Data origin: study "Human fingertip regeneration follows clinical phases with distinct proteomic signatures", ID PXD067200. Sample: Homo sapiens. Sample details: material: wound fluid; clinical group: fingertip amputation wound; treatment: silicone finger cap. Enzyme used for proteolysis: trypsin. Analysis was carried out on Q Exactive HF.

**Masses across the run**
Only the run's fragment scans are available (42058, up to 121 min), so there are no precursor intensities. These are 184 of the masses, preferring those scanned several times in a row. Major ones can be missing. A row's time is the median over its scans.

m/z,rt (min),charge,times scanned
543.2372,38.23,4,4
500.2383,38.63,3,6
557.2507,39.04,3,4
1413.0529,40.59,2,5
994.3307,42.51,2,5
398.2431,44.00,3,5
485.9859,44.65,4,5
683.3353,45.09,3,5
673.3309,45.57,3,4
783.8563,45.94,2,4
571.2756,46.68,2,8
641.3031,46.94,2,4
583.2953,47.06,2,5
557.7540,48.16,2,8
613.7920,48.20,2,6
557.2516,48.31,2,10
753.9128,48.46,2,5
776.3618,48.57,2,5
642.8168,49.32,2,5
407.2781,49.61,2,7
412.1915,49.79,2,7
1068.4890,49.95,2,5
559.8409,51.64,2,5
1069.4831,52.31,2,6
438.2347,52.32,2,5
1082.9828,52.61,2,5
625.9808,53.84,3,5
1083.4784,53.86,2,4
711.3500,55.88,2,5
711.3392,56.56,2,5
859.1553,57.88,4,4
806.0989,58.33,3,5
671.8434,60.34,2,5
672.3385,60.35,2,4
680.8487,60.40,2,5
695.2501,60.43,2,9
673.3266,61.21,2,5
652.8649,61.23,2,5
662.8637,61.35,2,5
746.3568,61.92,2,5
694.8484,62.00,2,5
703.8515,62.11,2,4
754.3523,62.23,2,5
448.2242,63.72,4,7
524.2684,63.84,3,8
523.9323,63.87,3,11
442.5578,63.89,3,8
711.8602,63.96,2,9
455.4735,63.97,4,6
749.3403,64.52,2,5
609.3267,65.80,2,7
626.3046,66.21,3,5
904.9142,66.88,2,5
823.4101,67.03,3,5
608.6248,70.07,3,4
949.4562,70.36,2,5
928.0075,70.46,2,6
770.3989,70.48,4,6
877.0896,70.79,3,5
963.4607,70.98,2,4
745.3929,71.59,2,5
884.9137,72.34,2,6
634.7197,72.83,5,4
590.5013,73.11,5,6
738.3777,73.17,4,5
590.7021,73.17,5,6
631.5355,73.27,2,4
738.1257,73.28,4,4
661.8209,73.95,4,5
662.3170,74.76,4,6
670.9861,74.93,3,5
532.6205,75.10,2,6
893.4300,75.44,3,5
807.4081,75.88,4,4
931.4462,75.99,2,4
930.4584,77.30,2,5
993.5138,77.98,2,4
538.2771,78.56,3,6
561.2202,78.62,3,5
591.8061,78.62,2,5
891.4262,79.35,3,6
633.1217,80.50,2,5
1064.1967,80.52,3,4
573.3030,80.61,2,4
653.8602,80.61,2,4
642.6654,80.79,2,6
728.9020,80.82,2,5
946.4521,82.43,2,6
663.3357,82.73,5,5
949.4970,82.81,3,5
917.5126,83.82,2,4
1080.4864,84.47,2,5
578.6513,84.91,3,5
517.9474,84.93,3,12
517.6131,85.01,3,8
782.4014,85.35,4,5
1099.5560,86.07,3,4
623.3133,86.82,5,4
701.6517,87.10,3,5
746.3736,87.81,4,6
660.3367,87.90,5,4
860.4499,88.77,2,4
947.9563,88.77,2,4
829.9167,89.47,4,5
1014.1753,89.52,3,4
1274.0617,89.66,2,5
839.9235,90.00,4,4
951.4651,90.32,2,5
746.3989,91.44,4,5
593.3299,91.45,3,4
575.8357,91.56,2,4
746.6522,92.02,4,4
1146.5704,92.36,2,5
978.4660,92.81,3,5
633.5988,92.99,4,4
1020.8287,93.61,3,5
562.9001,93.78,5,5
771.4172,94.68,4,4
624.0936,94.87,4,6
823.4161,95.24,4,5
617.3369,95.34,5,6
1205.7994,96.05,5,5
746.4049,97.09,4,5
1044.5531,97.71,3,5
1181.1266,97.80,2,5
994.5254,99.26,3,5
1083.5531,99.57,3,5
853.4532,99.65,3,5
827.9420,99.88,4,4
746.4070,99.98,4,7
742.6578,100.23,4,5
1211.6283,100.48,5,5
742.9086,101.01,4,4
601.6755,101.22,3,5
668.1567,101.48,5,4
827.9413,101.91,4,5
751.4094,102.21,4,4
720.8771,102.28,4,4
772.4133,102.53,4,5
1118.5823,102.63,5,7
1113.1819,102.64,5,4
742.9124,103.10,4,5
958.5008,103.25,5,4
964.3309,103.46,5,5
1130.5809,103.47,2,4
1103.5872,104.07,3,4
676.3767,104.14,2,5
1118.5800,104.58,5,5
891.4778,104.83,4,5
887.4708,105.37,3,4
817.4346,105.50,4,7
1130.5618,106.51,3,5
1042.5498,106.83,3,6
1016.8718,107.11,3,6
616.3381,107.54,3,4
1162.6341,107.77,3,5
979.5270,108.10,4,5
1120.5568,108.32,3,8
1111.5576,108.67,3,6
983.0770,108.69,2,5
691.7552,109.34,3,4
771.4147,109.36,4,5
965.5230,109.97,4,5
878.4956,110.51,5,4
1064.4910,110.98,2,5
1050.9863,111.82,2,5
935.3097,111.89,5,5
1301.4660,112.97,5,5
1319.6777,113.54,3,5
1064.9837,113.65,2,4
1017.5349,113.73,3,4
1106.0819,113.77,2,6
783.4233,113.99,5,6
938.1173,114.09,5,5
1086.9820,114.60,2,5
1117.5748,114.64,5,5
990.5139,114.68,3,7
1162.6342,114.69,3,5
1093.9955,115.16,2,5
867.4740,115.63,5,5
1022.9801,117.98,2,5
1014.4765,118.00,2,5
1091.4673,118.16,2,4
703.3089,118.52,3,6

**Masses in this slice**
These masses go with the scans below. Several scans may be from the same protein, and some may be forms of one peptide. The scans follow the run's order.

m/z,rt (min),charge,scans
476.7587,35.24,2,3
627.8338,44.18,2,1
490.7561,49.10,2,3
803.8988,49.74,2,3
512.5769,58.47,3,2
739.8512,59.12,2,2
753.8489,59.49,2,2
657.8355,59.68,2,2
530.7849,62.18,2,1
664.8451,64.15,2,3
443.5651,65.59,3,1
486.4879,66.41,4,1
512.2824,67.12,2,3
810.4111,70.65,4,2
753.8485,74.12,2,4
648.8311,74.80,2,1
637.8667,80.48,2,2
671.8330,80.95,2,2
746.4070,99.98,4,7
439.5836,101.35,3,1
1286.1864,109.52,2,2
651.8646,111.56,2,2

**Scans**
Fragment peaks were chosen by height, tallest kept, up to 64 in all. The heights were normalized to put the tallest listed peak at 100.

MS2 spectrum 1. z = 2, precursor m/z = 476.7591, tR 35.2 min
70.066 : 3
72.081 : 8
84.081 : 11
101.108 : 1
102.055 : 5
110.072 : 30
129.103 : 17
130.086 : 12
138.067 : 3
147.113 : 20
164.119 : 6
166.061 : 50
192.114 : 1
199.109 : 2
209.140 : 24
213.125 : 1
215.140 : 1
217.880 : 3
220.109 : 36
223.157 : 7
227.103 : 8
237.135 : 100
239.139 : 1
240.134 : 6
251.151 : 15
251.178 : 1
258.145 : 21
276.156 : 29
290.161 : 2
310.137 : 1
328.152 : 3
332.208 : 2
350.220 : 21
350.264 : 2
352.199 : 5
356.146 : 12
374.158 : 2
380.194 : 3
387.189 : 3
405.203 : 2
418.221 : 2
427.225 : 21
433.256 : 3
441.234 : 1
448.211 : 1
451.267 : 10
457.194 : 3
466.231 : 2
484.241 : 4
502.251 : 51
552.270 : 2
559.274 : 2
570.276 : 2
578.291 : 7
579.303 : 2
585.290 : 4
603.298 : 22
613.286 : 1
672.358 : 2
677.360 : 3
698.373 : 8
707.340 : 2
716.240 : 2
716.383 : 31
Suggested sequence: VHLTPEEK
Est. probability: 99%
Interpreted peaks: 70.07 = imm(P); 72.08 = imm(V); 84.08 = imm(K-NH3); 101.11 = imm(K); 102.06 = imm(E); 110.07 = imm(H); 129.10 = y1-H2O; 130.09 = y1-NH3; 147.11 = y1; 199.11 = TP internal; 209.14 = a2; 215.14 = LT internal; 223.16 = HL-CO internal; 227.10 = PE internal; 237.14 = b2; 251.15 = HL internal; 258.15 = y2-H2O; 276.16 = y2; 310.14 = TPE-H2O internal; 328.15 = TPE internal; 332.21 = b3-H2O; 350.22 = b3; 352.20 = HLT internal; 356.15 = PEE internal; 387.19 = y3-H2O; 418.22 = y7-H2O++; 427.23 = y7++; 433.26 = b4-H2O; 441.23 = LTPE internal; 451.27 = b4; 457.19 = TPEE internal; 484.24 = y4-H2O; 502.25 = y4; 585.29 = y5-H2O; 603.30 = y5; 677.36 = b6; 698.37 = y6-H2O; 716.38 = y6

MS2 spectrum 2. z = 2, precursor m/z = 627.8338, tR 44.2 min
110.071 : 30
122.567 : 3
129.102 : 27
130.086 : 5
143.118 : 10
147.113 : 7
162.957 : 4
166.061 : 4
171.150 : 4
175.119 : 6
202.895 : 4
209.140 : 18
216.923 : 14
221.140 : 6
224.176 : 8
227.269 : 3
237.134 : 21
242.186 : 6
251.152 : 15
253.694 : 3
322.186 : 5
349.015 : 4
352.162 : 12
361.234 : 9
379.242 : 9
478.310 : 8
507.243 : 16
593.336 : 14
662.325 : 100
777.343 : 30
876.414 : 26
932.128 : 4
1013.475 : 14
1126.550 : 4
Suggested sequence: KLHVDPENFR
Est. probability: 99%
Interpreted peaks: 110.07 = imm(H); 175.12 = y1; 209.14 = HV-CO internal; 224.18 = b2-H2O; 237.13 = HV internal; 242.19 = b2; 322.19 = y2; 352.16 = HVD internal; 361.23 = b3-H2O; 379.24 = b3; 478.31 = b4; 507.24 = y8++; 593.34 = b5; 662.33 = y5; 777.34 = y6; 876.41 = y7; 1013.48 = y8; 1126.55 = y9

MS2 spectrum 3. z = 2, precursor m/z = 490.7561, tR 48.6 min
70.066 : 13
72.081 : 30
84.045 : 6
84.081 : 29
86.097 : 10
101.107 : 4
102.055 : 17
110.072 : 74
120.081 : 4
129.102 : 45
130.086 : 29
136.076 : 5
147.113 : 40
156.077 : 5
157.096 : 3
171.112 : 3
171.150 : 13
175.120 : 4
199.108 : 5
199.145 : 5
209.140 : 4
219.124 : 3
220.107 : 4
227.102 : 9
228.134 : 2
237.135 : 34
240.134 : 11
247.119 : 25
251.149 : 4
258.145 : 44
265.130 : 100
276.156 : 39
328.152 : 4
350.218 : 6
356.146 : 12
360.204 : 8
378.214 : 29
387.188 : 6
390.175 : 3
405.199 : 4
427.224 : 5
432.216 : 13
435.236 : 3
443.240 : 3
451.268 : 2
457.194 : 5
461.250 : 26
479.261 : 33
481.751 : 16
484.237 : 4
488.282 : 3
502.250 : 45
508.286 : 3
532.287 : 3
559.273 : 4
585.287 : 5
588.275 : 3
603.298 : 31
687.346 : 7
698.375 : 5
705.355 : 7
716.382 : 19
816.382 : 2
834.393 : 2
Relative to scan 1, this peptide measures about 27.99 Da heavier. Recurring here: scan 1's y1, y2, y4, y5, y6 and y7++. Moved by the same mass: that scan's b2 to 265.13, b3 to 378.21, b4 to 479.26, b6 to 705.36.
Suggested sequence: [+27.9949]-VHLTPEEK
Est. probability: 90%
Interpreted peaks: 70.07 = imm(P); 72.08 = imm(V); 84.05 = imm(E-H2O); 84.08 = imm(K-NH3); 86.10 = imm(L/I); 101.11 = imm(K); 102.06 = imm(E); 110.07 = imm(H); 129.10 = y1-H2O; 130.09 = y1-NH3; 147.11 = y1; 171.11 = TP-CO internal; 199.11 = TP internal; 227.10 = PE internal; 237.14 = a2; 240.13 = b4++; 247.12 = b2-H2O; 251.15 = HL internal; 258.15 = y2-H2O; 265.13 = b2; 276.16 = y2; 328.15 = TPE internal; 350.22 = a3; 356.15 = PEE internal; 360.20 = b3-H2O; 378.21 = b3; 387.19 = y3-H2O; 405.20 = y3; 427.22 = y7++; 451.27 = a4; 457.19 = TPEE internal; 461.25 = b4-H2O; 479.26 = b4; 481.75 = precursor-H2O++; 484.24 = y4-H2O; 502.25 = y4; 585.29 = y5-H2O; 603.30 = y5; 687.35 = b6-H2O; 698.38 = y6-H2O; 705.36 = b6; 716.38 = y6; 816.38 = b7-H2O; 834.39 = b7

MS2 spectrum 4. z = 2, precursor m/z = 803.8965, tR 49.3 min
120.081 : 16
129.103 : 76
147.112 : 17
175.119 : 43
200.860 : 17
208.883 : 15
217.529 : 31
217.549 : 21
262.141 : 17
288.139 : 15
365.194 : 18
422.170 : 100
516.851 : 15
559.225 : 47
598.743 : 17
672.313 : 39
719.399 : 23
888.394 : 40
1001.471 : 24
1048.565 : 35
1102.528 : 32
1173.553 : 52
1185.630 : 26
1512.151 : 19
Suggested sequence: KGTFATLSELHC[+57.0215]DK
Est. probability: 99%
Interpreted peaks: 120.08 = imm(F); 129.10 = y1-H2O; 147.11 = y1; 262.14 = y2; 422.17 = y3; 559.23 = y4; 672.31 = y5; 719.40 = b7; 888.39 = y7; 1001.47 = y8; 1048.57 = b10; 1102.53 = y9; 1173.55 = y10; 1185.63 = b11

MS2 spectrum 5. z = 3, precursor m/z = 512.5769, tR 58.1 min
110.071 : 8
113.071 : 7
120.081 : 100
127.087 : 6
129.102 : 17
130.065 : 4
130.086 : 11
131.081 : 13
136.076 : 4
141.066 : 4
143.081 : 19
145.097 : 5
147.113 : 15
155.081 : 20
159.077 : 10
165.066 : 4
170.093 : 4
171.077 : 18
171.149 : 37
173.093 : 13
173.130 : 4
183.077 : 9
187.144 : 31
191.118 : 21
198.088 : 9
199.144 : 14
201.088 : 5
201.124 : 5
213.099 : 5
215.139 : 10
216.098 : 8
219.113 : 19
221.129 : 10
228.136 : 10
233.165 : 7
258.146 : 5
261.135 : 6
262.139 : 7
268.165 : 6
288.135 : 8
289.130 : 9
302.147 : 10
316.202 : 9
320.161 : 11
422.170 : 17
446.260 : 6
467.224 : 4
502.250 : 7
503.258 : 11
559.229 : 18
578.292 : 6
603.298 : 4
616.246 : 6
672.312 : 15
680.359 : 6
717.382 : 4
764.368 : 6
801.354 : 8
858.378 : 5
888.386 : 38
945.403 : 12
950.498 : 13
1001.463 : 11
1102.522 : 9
Suggested sequence: no peptide assigned

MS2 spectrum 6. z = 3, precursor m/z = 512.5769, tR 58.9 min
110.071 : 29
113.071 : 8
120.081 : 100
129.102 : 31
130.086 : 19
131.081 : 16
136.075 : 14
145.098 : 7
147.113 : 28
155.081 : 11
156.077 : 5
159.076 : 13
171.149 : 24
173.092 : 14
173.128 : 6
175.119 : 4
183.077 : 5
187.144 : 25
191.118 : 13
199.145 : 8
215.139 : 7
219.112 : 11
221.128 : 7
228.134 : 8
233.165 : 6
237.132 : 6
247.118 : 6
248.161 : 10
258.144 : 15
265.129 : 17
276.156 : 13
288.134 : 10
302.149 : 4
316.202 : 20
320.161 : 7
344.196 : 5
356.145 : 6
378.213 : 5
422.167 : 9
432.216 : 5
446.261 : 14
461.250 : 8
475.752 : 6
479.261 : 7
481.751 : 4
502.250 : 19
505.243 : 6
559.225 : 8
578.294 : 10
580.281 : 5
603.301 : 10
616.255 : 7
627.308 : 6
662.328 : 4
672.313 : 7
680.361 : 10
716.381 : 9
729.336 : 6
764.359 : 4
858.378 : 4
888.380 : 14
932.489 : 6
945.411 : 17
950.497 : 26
Suggested sequence: GTFATLSELH[+57.0215]C[+57.0215]DK
Est. probability: 50%
Other contenders: GTFATLSE[+57.0215]LHC[+57.0215]DK (25%); anything else (25%)
Too few site-determining ions to place the modification firmly.
Interpreted peaks under the best match: 110.07 = imm(H); 120.08 = imm(F); 129.10 = y1-H2O; 130.09 = y1-NH3; 131.08 = a2; 147.11 = y1; 159.08 = b2; 288.13 = b3-H2O; 302.15 = TFA-H2O internal; 320.16 = TFA internal; 422.17 = y3; 580.28 = y9++; 616.26 = y4; 729.34 = y5; 858.38 = y6; 945.41 = y7

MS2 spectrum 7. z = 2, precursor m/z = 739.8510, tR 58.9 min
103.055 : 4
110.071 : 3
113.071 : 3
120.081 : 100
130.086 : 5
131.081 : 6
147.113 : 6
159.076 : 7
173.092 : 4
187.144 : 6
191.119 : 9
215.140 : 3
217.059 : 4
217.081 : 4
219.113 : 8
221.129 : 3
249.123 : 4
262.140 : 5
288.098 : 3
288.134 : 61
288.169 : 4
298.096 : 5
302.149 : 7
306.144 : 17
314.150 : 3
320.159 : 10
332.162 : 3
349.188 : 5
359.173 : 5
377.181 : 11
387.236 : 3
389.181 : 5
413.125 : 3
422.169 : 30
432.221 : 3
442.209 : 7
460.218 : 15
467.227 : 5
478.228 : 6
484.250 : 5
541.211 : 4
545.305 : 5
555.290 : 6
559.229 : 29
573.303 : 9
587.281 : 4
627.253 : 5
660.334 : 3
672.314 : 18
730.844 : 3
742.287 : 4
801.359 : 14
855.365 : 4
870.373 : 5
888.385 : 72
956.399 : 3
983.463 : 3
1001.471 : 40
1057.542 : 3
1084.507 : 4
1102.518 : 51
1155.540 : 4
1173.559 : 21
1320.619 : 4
Compared with scan 4, this peptide measures about 128.09 Da lighter. Shared peaks include that scan's y2, y3, y4, y5, y7, y8, y9 and y10.
Suggested sequence: GTFATLSELHC[+57.0215]DK
Est. probability: 99%
Interpreted peaks: 110.07 = imm(H); 120.08 = imm(F); 130.09 = y1-NH3; 131.08 = a2; 147.11 = y1; 159.08 = b2; 173.09 = AT internal; 187.14 = TL-CO internal; 191.12 = FA-CO internal; 215.14 = TL internal; 217.08 = SE internal; 219.11 = FA internal; 221.13 = TF-CO internal; 249.12 = TF internal; 262.14 = y2; 288.13 = b3-H2O; 298.10 = HC[+57.0215] internal; 302.15 = TFA-H2O internal; 306.14 = b3; 320.16 = TFA internal; 349.19 = a4; 359.17 = b4-H2O; 377.18 = b4; 413.13 = HC[+57.0215]D internal; 422.17 = y3; 460.22 = b5-H2O; 467.23 = SELH internal; 478.23 = b5; 559.23 = y4; 573.30 = b6-H2O; 587.28 = y10++; 660.33 = b7-H2O; 672.31 = y5; 730.84 = precursor-H2O++; 801.36 = y6; 870.37 = y7-H2O; 888.39 = y7; 983.46 = y8-H2O; 1001.47 = y8; 1084.51 = y9-H2O; 1102.52 = y9; 1155.54 = y10-H2O; 1173.56 = y10; 1320.62 = y11

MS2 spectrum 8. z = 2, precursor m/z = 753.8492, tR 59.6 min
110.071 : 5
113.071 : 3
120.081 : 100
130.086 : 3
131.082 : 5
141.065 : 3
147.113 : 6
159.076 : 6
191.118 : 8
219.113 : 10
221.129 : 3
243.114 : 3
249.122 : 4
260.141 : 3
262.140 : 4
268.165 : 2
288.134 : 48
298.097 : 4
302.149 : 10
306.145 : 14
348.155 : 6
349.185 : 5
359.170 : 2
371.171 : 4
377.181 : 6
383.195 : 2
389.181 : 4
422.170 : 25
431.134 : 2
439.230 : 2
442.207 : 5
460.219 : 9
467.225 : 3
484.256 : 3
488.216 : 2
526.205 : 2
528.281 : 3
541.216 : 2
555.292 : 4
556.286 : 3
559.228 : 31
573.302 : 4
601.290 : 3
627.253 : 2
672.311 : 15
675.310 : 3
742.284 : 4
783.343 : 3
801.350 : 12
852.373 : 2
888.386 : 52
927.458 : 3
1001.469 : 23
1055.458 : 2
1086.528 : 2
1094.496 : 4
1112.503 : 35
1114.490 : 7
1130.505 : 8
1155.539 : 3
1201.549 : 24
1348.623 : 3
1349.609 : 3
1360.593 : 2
Compared with scan 7, the neutral mass is about 28.00 Da heavier. The peaks in common include scan 7's y1, y2, y3, y4, y5, y6, y7 and y8. Shifted by that mass: scan 7's y9 to 1130.51, y10 to 1201.55, y11 to 1348.62.
Suggested sequence: GTFAT[+27.9949]LSELHC[+57.0215]DK
Est. probability: 90%
Interpreted peaks: 110.07 = imm(H); 120.08 = imm(F); 130.09 = y1-NH3; 131.08 = a2; 141.07 = b2-H2O; 147.11 = y1; 159.08 = b2; 191.12 = FA-CO internal; 219.11 = FA internal; 221.13 = TF-CO internal; 249.12 = TF internal; 262.14 = y2; 288.13 = b3-H2O; 298.10 = HC[+57.0215] internal; 306.15 = b3; 348.16 = FAT[+27.9949] internal; 349.19 = a4; 359.17 = b4-H2O; 377.18 = b4; 422.17 = y3; 467.23 = SELH internal; 488.22 = b5-H2O; 526.21 = LHC[+57.0215]D internal; 541.22 = y4-H2O; 559.23 = y4; 672.31 = y5; 783.34 = y6-H2O; 801.35 = y6; 888.39 = y7; 1001.47 = y8; 1112.50 = y9-H2O; 1130.51 = y9; 1201.55 = y10; 1348.62 = y11; 1360.59 = b12

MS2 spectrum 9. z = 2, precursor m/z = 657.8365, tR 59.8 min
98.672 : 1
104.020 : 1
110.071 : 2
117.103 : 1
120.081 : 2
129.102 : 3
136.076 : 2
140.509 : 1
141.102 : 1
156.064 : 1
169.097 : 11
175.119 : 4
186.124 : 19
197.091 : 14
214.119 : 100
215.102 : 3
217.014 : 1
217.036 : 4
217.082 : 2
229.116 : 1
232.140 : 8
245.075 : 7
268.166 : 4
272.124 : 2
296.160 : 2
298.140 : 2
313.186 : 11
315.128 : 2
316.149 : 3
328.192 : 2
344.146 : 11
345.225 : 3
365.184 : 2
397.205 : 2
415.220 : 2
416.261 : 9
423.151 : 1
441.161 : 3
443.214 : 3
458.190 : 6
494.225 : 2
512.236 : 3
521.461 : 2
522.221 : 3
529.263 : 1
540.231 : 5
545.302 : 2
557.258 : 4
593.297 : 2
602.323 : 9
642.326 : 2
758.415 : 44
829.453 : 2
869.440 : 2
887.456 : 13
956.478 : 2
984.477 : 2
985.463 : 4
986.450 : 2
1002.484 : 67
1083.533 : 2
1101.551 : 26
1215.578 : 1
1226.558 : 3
Suggested sequence: VNVDEVGGEALGR
Est. probability: 99%
Interpreted peaks: 175.12 = y1; 186.12 = a2; 197.09 = b2-NH3; 214.12 = b2; 215.10 = VD internal; 217.08 = DE-CO internal; 229.12 = EV internal; 232.14 = y2; 245.08 = DE internal; 296.16 = b3-NH3; 313.19 = b3; 315.13 = GGEA internal; 344.15 = VDE internal; 345.23 = y3; 416.26 = y4; 443.21 = VDEV internal; 458.19 = NVDE internal; 529.26 = a5; 540.23 = b5-NH3; 545.30 = y5; 557.26 = b5; 602.32 = y6; 642.33 = y7-NH3; 758.42 = y8; 869.44 = y9-H2O; 887.46 = y9; 984.48 = y10-H2O; 985.46 = y10-NH3; 1002.48 = y10; 1083.53 = b11; 1101.55 = y11

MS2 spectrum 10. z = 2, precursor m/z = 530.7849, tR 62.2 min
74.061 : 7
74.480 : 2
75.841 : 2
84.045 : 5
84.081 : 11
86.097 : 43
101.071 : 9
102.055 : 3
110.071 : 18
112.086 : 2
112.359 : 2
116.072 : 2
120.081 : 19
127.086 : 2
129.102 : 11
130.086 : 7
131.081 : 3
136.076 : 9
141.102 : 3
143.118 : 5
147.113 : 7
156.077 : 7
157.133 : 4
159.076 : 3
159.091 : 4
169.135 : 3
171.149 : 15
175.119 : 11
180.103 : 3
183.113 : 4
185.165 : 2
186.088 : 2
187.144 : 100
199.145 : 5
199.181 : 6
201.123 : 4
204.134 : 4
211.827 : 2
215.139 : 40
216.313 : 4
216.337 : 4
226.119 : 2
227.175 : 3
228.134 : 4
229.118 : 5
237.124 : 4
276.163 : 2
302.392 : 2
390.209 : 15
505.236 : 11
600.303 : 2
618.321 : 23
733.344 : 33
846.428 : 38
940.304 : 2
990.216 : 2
Suggested sequence: TLLDIDNTR
Est. probability: 99%
Interpreted peaks: 74.06 = a1; 86.10 = imm(L/I); 112.09 = imm(R-NH3); 175.12 = y1; 187.14 = a2; 199.18 = LL-CO internal; 201.12 = LD-CO internal; 215.14 = b2; 227.18 = LL internal; 229.12 = LD internal; 276.16 = y2; 390.21 = y3; 505.24 = y4; 600.30 = y5-H2O; 618.32 = y5; 733.34 = y6; 846.43 = y7

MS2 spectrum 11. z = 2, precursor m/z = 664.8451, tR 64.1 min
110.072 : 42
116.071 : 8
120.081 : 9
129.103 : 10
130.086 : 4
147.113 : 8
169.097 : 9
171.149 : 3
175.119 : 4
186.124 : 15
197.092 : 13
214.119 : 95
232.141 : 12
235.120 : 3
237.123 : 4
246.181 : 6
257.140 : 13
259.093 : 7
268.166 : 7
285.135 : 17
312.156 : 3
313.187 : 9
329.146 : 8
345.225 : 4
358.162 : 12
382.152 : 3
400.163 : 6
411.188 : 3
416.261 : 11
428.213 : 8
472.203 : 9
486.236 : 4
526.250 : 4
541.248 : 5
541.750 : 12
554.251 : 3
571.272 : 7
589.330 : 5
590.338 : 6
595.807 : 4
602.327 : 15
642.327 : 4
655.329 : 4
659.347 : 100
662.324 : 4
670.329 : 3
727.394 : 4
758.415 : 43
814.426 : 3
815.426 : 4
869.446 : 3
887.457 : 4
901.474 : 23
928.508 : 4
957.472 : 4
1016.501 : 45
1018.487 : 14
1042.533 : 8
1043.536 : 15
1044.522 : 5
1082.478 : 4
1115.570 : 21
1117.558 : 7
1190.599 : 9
Compared with scan 9, this peptide measures about 14.02 Da heavier. Recurring here: that scan's b2, b3, y1, y2, y3, y4, y6 and y8. Moved by the same mass: scan 9's b5 to 571.27, y9 to 901.47, y10 to 1016.50, y11 to 1115.57.
Suggested sequence: VNVDE[+14.0157]VGGEALGR
Est. probability: 90%
Interpreted peaks: 175.12 = y1; 186.12 = a2; 197.09 = b2-NH3; 214.12 = b2; 232.14 = y2; 259.09 = DE[+14.0157] internal; 313.19 = b3; 329.15 = NVD internal; 345.23 = y3; 358.16 = VDE[+14.0157] internal; 411.19 = b4-NH3; 416.26 = y4; 428.21 = b4; 472.20 = NVDE[+14.0157] internal; 554.25 = b5-NH3; 571.27 = b5; 602.33 = y6; 642.33 = y7-NH3; 659.35 = y7; 758.42 = y8; 901.47 = y9; 1016.50 = y10; 1115.57 = y11

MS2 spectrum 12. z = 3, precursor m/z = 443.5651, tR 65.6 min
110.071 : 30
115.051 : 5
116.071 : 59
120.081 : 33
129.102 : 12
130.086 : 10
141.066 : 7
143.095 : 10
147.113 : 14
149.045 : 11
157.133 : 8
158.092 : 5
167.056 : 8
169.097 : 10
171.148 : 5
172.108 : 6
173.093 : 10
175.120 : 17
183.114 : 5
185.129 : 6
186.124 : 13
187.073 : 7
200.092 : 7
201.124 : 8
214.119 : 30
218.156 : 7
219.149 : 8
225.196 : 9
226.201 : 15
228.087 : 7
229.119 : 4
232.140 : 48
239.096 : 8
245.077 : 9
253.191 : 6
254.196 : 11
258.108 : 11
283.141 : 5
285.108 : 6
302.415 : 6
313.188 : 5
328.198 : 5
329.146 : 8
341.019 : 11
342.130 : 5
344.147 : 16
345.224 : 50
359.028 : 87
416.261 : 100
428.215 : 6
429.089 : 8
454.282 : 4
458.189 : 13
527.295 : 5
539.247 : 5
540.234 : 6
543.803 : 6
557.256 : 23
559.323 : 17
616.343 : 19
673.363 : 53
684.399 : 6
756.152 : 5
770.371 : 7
Same neutral mass as scan 11, in a different charge state. A modification may sit on another residue here, which would move the fragments between the two sites. Shared peaks include that scan's b2, b3, b4, y1, y2, y3 and y4.
Suggested sequence: VNVDEVGGE[+14.0157]ALGR
Est. probability: 90%
Interpreted peaks: 115.05 = GG internal; 157.13 = AL-CO internal; 158.09 = y1-NH3; 175.12 = y1; 185.13 = AL internal; 186.12 = a2; 201.12 = EV-CO internal; 214.12 = b2; 229.12 = EV internal; 232.14 = y2; 245.08 = DE internal; 258.11 = GGE[+14.0157] internal; 313.19 = b3; 328.20 = y3-NH3; 329.15 = NVD internal; 344.15 = VDE internal; 345.22 = y3; 416.26 = y4; 428.22 = b4; 458.19 = NVDE internal; 539.25 = b5-H2O; 540.23 = b5-NH3; 557.26 = b5; 559.32 = y5; 616.34 = y6; 673.36 = y7; 770.37 = b8

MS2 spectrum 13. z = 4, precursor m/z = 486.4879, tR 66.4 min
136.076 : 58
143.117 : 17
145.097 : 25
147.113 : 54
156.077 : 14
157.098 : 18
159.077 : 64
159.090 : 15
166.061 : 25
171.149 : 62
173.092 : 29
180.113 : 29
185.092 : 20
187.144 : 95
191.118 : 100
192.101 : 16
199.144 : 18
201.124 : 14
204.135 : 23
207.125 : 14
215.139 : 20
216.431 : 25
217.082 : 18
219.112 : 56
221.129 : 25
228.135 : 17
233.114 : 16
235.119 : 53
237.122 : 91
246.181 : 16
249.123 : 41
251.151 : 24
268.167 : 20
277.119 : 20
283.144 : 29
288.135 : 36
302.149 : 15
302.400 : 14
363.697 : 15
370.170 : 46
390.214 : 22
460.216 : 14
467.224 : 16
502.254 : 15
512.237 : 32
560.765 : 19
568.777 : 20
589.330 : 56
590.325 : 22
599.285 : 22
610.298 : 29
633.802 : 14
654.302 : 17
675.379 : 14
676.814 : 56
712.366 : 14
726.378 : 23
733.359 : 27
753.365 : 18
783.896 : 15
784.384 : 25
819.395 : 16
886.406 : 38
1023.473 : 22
Relative to scan 7, the neutral mass is about 464.24 Da heavier. Recurring here: scan 7's b2. Moved by the same mass, divided by the ion's charge: scan 7's y2 to 726.38 (y6 here), y3 to 886.41 (y7 here), y4 to 1023.47 (y8 here), y10++ to 819.40 (y14++ here).
Suggested sequence: GTFATLSELHC[+57.0215]DKLHVD
Est. probability: 99%
Interpreted peaks: 159.08 = b2; 233.11 = y2; 288.14 = b3-H2O; 363.70 = y6++; 370.17 = y3; 460.22 = b5-H2O; 467.22 = SELH internal; 512.24 = y8++; 568.78 = y9++; 676.81 = y11++; 726.38 = y6; 733.36 = y12++; 783.90 = y13++; 819.40 = y14++; 886.41 = y7; 1023.47 = y8

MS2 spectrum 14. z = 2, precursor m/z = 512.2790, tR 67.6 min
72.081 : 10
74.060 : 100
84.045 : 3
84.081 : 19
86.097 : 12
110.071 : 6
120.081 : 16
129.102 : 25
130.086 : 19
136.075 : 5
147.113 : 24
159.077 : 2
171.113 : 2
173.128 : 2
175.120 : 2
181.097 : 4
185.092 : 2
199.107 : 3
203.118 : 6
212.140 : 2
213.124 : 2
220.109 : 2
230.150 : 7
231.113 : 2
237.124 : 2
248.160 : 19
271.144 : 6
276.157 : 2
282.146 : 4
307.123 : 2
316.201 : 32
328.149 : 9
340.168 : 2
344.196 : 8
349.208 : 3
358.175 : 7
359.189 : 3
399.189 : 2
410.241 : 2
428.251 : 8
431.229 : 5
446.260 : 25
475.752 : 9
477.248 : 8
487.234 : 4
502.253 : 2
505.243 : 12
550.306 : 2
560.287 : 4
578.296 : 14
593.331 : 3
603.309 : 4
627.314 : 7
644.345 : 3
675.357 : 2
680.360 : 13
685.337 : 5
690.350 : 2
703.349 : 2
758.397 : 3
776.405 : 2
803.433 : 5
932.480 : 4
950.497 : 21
Suggested sequence: [+42.0106]-EGVHLPTTK
Est. probability: 85%
Other contenders: anything else (15%)
Interpreted peaks: 72.08 = imm(V); 74.06 = imm(T); 84.05 = imm(E-H2O); 84.08 = imm(K-NH3); 86.10 = imm(L/I); 110.07 = imm(H); 129.10 = y1-H2O; 130.09 = y1-NH3; 147.11 = y1; 230.15 = y2-H2O; 248.16 = y2; 328.15 = b3; 349.21 = y3; 428.25 = y4-H2O; 446.26 = y4; 560.29 = b5-H2O; 578.30 = b5

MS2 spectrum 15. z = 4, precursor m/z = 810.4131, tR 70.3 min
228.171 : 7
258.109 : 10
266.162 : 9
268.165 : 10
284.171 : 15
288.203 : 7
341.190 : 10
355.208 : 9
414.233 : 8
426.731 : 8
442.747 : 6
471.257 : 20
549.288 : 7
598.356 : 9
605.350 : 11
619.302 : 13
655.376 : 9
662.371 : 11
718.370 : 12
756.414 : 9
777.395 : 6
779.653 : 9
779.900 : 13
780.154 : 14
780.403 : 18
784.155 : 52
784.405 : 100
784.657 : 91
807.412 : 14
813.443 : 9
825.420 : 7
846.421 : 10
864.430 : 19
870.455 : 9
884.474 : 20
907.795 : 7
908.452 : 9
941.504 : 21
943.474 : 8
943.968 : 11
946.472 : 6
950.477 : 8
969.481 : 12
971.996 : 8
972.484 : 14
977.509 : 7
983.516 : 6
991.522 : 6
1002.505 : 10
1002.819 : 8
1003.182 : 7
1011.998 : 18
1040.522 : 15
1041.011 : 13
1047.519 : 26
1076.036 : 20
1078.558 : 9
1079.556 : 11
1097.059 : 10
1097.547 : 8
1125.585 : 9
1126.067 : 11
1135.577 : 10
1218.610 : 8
Suggested sequence: unidentified

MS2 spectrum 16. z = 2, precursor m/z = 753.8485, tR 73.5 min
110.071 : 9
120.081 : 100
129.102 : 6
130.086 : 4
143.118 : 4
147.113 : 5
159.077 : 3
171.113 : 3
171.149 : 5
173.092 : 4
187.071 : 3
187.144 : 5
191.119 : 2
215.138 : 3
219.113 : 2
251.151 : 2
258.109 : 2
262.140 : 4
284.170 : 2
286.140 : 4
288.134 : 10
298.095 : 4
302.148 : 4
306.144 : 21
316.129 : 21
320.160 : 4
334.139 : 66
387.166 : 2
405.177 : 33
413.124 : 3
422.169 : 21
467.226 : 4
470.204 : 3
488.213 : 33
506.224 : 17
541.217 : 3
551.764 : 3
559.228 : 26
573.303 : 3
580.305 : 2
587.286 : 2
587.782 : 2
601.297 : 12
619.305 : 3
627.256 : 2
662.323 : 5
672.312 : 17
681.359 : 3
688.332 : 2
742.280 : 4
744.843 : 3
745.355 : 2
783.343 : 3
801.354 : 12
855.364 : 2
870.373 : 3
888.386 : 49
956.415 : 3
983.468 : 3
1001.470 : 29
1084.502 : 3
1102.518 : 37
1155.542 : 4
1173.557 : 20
The same precursor as scan 8, but 14 min later. A modification may sit on another residue here, which would move the fragments between the two sites. Shared peaks include that scan's y1, y2, y3, y4, y5, y6, y7 and y8.
Suggested sequence: [+27.9949]-GTFATLSELHC[+57.0215]DK
Est. probability: 80%
Other contenders: GT[+27.9949]FATLSELHC[+57.0215]DK (10%)
Too few site-determining ions to place the modification firmly.
Interpreted peaks under the best match: 110.07 = imm(H); 120.08 = imm(F); 129.10 = y1-H2O; 130.09 = y1-NH3; 147.11 = y1; 159.08 = a2; 173.09 = AT internal; 187.07 = b2; 187.14 = TL-CO internal; 191.12 = FA-CO internal; 215.14 = TL internal; 219.11 = FA internal; 251.15 = LH internal; 262.14 = y2; 298.10 = HC[+57.0215] internal; 302.15 = TFA-H2O internal; 306.14 = a3; 316.13 = b3-H2O; 320.16 = TFA internal; 334.14 = b3; 387.17 = b4-H2O; 405.18 = b4; 413.12 = HC[+57.0215]D internal; 422.17 = y3; 467.23 = SELH internal; 488.21 = b5-H2O; 506.22 = b5; 541.22 = y4-H2O; 551.76 = y9++; 559.23 = y4; 587.29 = y10++; 601.30 = b6-H2O; 619.31 = b6; 672.31 = y5; 688.33 = b7-H2O; 744.84 = precursor-H2O++; 783.34 = y6-H2O; 801.35 = y6; 870.37 = y7-H2O; 888.39 = y7; 983.47 = y8-H2O; 1001.47 = y8; 1084.50 = y9-H2O; 1102.52 = y9; 1155.54 = y10-H2O; 1173.56 = y10

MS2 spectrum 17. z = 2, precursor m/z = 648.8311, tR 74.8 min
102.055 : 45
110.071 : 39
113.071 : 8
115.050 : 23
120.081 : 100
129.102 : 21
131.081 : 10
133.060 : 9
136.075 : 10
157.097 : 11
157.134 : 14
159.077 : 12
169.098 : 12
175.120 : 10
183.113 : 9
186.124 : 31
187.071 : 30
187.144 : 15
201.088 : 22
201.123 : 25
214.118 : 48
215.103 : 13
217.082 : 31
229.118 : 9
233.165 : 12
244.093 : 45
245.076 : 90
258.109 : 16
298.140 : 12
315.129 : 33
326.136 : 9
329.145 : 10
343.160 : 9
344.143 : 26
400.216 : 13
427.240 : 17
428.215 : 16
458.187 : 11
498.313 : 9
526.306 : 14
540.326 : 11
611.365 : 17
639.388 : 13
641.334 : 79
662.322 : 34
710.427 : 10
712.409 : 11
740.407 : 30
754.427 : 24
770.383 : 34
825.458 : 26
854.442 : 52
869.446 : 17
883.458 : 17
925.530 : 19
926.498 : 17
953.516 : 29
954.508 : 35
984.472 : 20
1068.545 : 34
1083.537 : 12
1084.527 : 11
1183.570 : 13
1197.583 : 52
Against scan 9, this peptide measures about 18.01 Da lighter. Shared peaks include that scan's b2 and y1. Shifted by that mass: scan 9's y8 to 740.41, y9 to 869.45, y10 to 984.47, y11 to 1083.54.
Suggested sequence: VNVDEVGGE[-18.0106]ALGR
Est. probability: 80%
Other contenders: anything else (20%)
Interpreted peaks: 102.06 = imm(E); 175.12 = y1; 186.12 = a2; 214.12 = b2; 326.14 = VDE-H2O internal; 329.15 = NVD internal; 343.16 = EVGG internal; 344.14 = VDE internal; 400.22 = a4; 428.22 = b4; 458.19 = NVDE internal; 641.33 = y7; 740.41 = y8; 869.45 = y9; 984.47 = y10; 1083.54 = y11; 1197.58 = y12

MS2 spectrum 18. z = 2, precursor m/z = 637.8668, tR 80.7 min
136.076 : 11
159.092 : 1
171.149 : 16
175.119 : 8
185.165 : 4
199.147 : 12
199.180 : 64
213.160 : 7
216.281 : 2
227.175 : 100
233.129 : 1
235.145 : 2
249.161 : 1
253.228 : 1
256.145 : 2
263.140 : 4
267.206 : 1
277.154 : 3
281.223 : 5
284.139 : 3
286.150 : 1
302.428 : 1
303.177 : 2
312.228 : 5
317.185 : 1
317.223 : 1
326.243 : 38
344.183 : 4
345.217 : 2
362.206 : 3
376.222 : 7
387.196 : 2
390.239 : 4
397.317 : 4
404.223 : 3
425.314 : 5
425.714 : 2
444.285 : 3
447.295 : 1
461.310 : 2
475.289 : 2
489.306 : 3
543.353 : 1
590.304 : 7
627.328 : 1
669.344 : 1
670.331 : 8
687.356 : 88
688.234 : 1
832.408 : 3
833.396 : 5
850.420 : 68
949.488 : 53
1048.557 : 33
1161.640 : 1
Suggested sequence: LLVVYPWTQR
Est. probability: 99%
Interpreted peaks: 136.08 = imm(Y); 159.09 = imm(W); 175.12 = y1; 185.17 = LV-CO internal; 199.18 = a2; 213.16 = LV internal; 227.18 = b2; 235.15 = VY-CO internal; 256.15 = PW-CO internal; 263.14 = VY internal; 284.14 = PW internal; 286.15 = y2-NH3; 303.18 = y2; 312.23 = LVV internal; 326.24 = b3; 344.18 = y5++; 362.21 = VVY internal; 387.20 = y3-NH3; 397.32 = a4; 404.22 = y3; 425.31 = b4; 425.71 = y6++; 475.29 = LVVY internal; 590.30 = y4; 669.34 = y5-H2O; 670.33 = y5-NH3; 687.36 = y5; 832.41 = y6-H2O; 833.40 = y6-NH3; 850.42 = y6; 949.49 = y7; 1048.56 = y8; 1161.64 = y9

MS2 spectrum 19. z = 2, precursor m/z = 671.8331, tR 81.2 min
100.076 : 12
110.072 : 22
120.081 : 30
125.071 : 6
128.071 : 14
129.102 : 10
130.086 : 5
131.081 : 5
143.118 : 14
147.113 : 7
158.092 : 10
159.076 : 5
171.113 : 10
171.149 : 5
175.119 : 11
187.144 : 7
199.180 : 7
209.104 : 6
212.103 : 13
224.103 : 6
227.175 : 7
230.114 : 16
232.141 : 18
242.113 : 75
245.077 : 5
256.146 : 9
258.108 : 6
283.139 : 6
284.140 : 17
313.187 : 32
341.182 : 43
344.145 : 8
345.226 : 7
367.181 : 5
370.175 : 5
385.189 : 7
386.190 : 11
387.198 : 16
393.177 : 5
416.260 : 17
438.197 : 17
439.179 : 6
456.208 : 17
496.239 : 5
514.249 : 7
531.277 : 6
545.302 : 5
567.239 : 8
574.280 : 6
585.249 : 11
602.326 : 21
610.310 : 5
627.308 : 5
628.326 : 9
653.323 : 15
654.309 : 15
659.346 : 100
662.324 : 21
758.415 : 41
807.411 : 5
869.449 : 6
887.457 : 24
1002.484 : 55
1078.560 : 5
Against scan 9, this peptide measures about 27.99 Da heavier. Shared peaks include that scan's y2, y3, y4, y5, y6, y8, y9 and y10. Moved by the same mass: that scan's b2 to 242.11, b3 to 341.18, b5 to 585.25.
Suggested sequence: [+27.9949]-VNVDEVGGEALGR
Est. probability: 90%
Interpreted peaks: 100.08 = a1; 128.07 = b1; 143.12 = LG-CO internal; 158.09 = y1-NH3; 171.11 = LG internal; 175.12 = y1; 224.10 = b2-H2O; 232.14 = y2; 242.11 = b2; 245.08 = DE internal; 258.11 = GEA internal; 313.19 = a3; 341.18 = b3; 344.15 = VDE internal; 345.23 = y3; 416.26 = y4; 438.20 = b4-H2O; 439.18 = b4-NH3; 456.21 = b4; 545.30 = y5; 567.24 = b5-H2O; 585.25 = b5; 602.33 = y6; 659.35 = y7; 758.42 = y8; 869.45 = y9-H2O; 887.46 = y9; 1002.48 = y10

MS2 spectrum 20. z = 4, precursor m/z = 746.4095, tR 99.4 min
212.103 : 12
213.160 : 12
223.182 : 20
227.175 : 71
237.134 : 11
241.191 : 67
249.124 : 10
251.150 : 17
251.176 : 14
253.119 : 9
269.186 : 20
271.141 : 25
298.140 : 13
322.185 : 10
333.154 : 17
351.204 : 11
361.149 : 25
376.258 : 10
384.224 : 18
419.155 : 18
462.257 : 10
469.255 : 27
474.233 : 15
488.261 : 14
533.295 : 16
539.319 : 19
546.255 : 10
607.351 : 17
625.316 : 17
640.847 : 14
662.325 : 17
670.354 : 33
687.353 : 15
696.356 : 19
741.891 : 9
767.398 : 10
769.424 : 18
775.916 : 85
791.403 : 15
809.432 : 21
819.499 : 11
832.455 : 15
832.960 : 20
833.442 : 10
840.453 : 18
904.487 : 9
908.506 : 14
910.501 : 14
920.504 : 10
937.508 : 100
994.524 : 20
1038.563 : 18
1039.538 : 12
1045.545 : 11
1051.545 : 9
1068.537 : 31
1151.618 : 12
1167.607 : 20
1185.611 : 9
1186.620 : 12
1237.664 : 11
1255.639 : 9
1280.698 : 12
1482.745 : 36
Suggested sequence: not identified

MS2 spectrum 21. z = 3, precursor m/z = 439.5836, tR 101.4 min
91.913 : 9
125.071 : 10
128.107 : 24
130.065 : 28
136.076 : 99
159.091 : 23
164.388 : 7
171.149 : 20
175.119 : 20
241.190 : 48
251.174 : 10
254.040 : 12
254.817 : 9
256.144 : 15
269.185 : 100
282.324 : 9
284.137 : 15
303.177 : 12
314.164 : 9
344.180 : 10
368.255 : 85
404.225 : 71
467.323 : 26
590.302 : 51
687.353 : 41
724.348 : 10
Compared with scan 18, the neutral mass is about 42.01 Da heavier. The peaks in common include that scan's y1, y2, y3, y4, y5 and y5++. Shifted by that mass: scan 18's b2 to 269.19, b3 to 368.26, b4 to 467.32.
Suggested sequence: [+42.0106]-LLVVYPWTQR
Est. probability: 85%
Other contenders: anything else (15%)
Interpreted peaks: 128.11 = a1; 136.08 = imm(Y); 159.09 = imm(W); 175.12 = y1; 241.19 = a2; 251.17 = b2-H2O; 256.14 = PW-CO internal; 269.19 = b2; 284.14 = PW internal; 303.18 = y2; 344.18 = y5++; 368.26 = b3; 404.23 = y3; 467.32 = b4; 590.30 = y4; 687.35 = y5

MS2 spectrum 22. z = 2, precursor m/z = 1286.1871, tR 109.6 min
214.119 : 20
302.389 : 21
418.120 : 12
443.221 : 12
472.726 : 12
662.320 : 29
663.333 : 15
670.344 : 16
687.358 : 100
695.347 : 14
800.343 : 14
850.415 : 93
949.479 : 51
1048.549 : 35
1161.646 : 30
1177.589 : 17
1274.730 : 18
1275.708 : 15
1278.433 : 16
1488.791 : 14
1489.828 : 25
Suggested sequence: VNVDEVGGEALGRLLVVYPWTQR picked at isotope +1
Est. probability: 85%
Other contenders: anything else (15%)
Interpreted peaks: 214.12 = b2; 670.34 = y5-NH3; 687.36 = y5; 695.35 = b7-H2O; 850.42 = y6; 949.48 = y7; 1048.55 = y8; 1161.65 = y9; 1274.73 = y10

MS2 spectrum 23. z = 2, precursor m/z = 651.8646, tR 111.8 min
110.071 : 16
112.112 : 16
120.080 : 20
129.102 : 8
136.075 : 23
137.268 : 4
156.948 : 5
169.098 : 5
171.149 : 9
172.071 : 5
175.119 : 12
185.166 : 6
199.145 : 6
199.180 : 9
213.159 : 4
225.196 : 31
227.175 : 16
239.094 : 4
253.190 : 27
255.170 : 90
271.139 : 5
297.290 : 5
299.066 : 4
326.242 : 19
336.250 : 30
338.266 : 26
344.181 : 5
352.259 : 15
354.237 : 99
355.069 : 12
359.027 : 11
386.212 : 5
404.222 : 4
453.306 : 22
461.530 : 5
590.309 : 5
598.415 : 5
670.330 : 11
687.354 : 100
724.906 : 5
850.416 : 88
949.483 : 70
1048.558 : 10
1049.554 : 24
Relative to scan 18, the neutral mass is about 28.00 Da heavier. The peaks in common include scan 18's y1, y3, y4, y5, y5++, y6, y7 and y8. Moved by the same mass: scan 18's b2 to 255.17, b3 to 354.24, b4 to 453.31.
Suggested sequence: [+27.9949]-LLVVYPWTQR
Est. probability: 90%
Interpreted peaks: 136.08 = imm(Y); 171.15 = VV-CO internal; 175.12 = y1; 185.17 = LV-CO internal; 199.15 = VV internal; 213.16 = LV internal; 227.18 = a2; 255.17 = b2; 326.24 = a3; 344.18 = y5++; 354.24 = b3; 386.21 = y3-H2O; 404.22 = y3; 453.31 = b4; 590.31 = y4; 670.33 = y5-NH3; 687.35 = y5; 850.42 = y6; 949.48 = y7; 1048.56 = y8

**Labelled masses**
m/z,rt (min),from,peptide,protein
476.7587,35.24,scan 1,VHLTPEEK,HBB (or a close relative)
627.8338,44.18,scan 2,KLHVDPENFR,HBB (or a close relative)
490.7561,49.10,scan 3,[+27.9949]-VHLTPEEK,HBB (or a close relative)
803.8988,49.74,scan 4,KGTFATLSELHC[+57.0215]DK,HBB (or a close relative)
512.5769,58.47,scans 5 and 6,GTFATLSELH[+57.0215]C[+57.0215]DK (only a guess),"HBB (or a close relative), if the peptide is right"
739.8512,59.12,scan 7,GTFATLSELHC[+57.0215]DK,HBB (or a close relative)
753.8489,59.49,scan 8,GTFAT[+27.9949]LSELHC[+57.0215]DK,HBB (or a close relative)
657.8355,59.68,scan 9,VNVDEVGGEALGR,HBB (or a close relative)
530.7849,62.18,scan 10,TLLDIDNTR,KRT9 (or a close relative)
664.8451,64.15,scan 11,VNVDE[+14.0157]VGGEALGR,HBB (or a close relative)
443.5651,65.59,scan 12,VNVDEVGGE[+14.0157]ALGR,HBB (or a close relative)
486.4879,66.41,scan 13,GTFATLSELHC[+57.0215]DKLHVD,HBB (or a close relative)
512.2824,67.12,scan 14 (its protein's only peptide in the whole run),[+42.0106]-EGVHLPTTK,TNRC18 (rests on one peptide)
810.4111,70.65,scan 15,unknown,-
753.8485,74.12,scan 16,[+27.9949]-GTFATLSELHC[+57.0215]DK (site uncertain),HBB (or a close relative)
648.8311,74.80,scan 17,VNVDEVGGE[-18.0106]ALGR (uncertain),"HBB (or a close relative), if the peptide is right"
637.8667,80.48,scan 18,LLVVYPWTQR,HBB (or a close relative)
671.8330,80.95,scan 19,[+27.9949]-VNVDEVGGEALGR,HBB (or a close relative)
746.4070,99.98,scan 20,unknown,-
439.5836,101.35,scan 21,[+42.0106]-LLVVYPWTQR,HBB (or a close relative)
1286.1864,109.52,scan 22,VNVDEVGGEALGRLLVVYPWTQR picked at isotope +1,HBB (or a close relative)
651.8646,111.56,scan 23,[+27.9949]-LLVVYPWTQR,HBB (or a close relative)

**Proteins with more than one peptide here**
- Scans 1, 2, 3, 4, 7, 8, 9, 11, 12, 13, 16, 18, 19, 21, 22 and 23: 8 peptides of Hemoglobin subunit beta (HBB, P68871). These scans cover residues 2-9, 19-41 and 83-105 of its 147 residues. 3 of the peptides could also come from a close relative. Scans 6 and 17 may belong here too.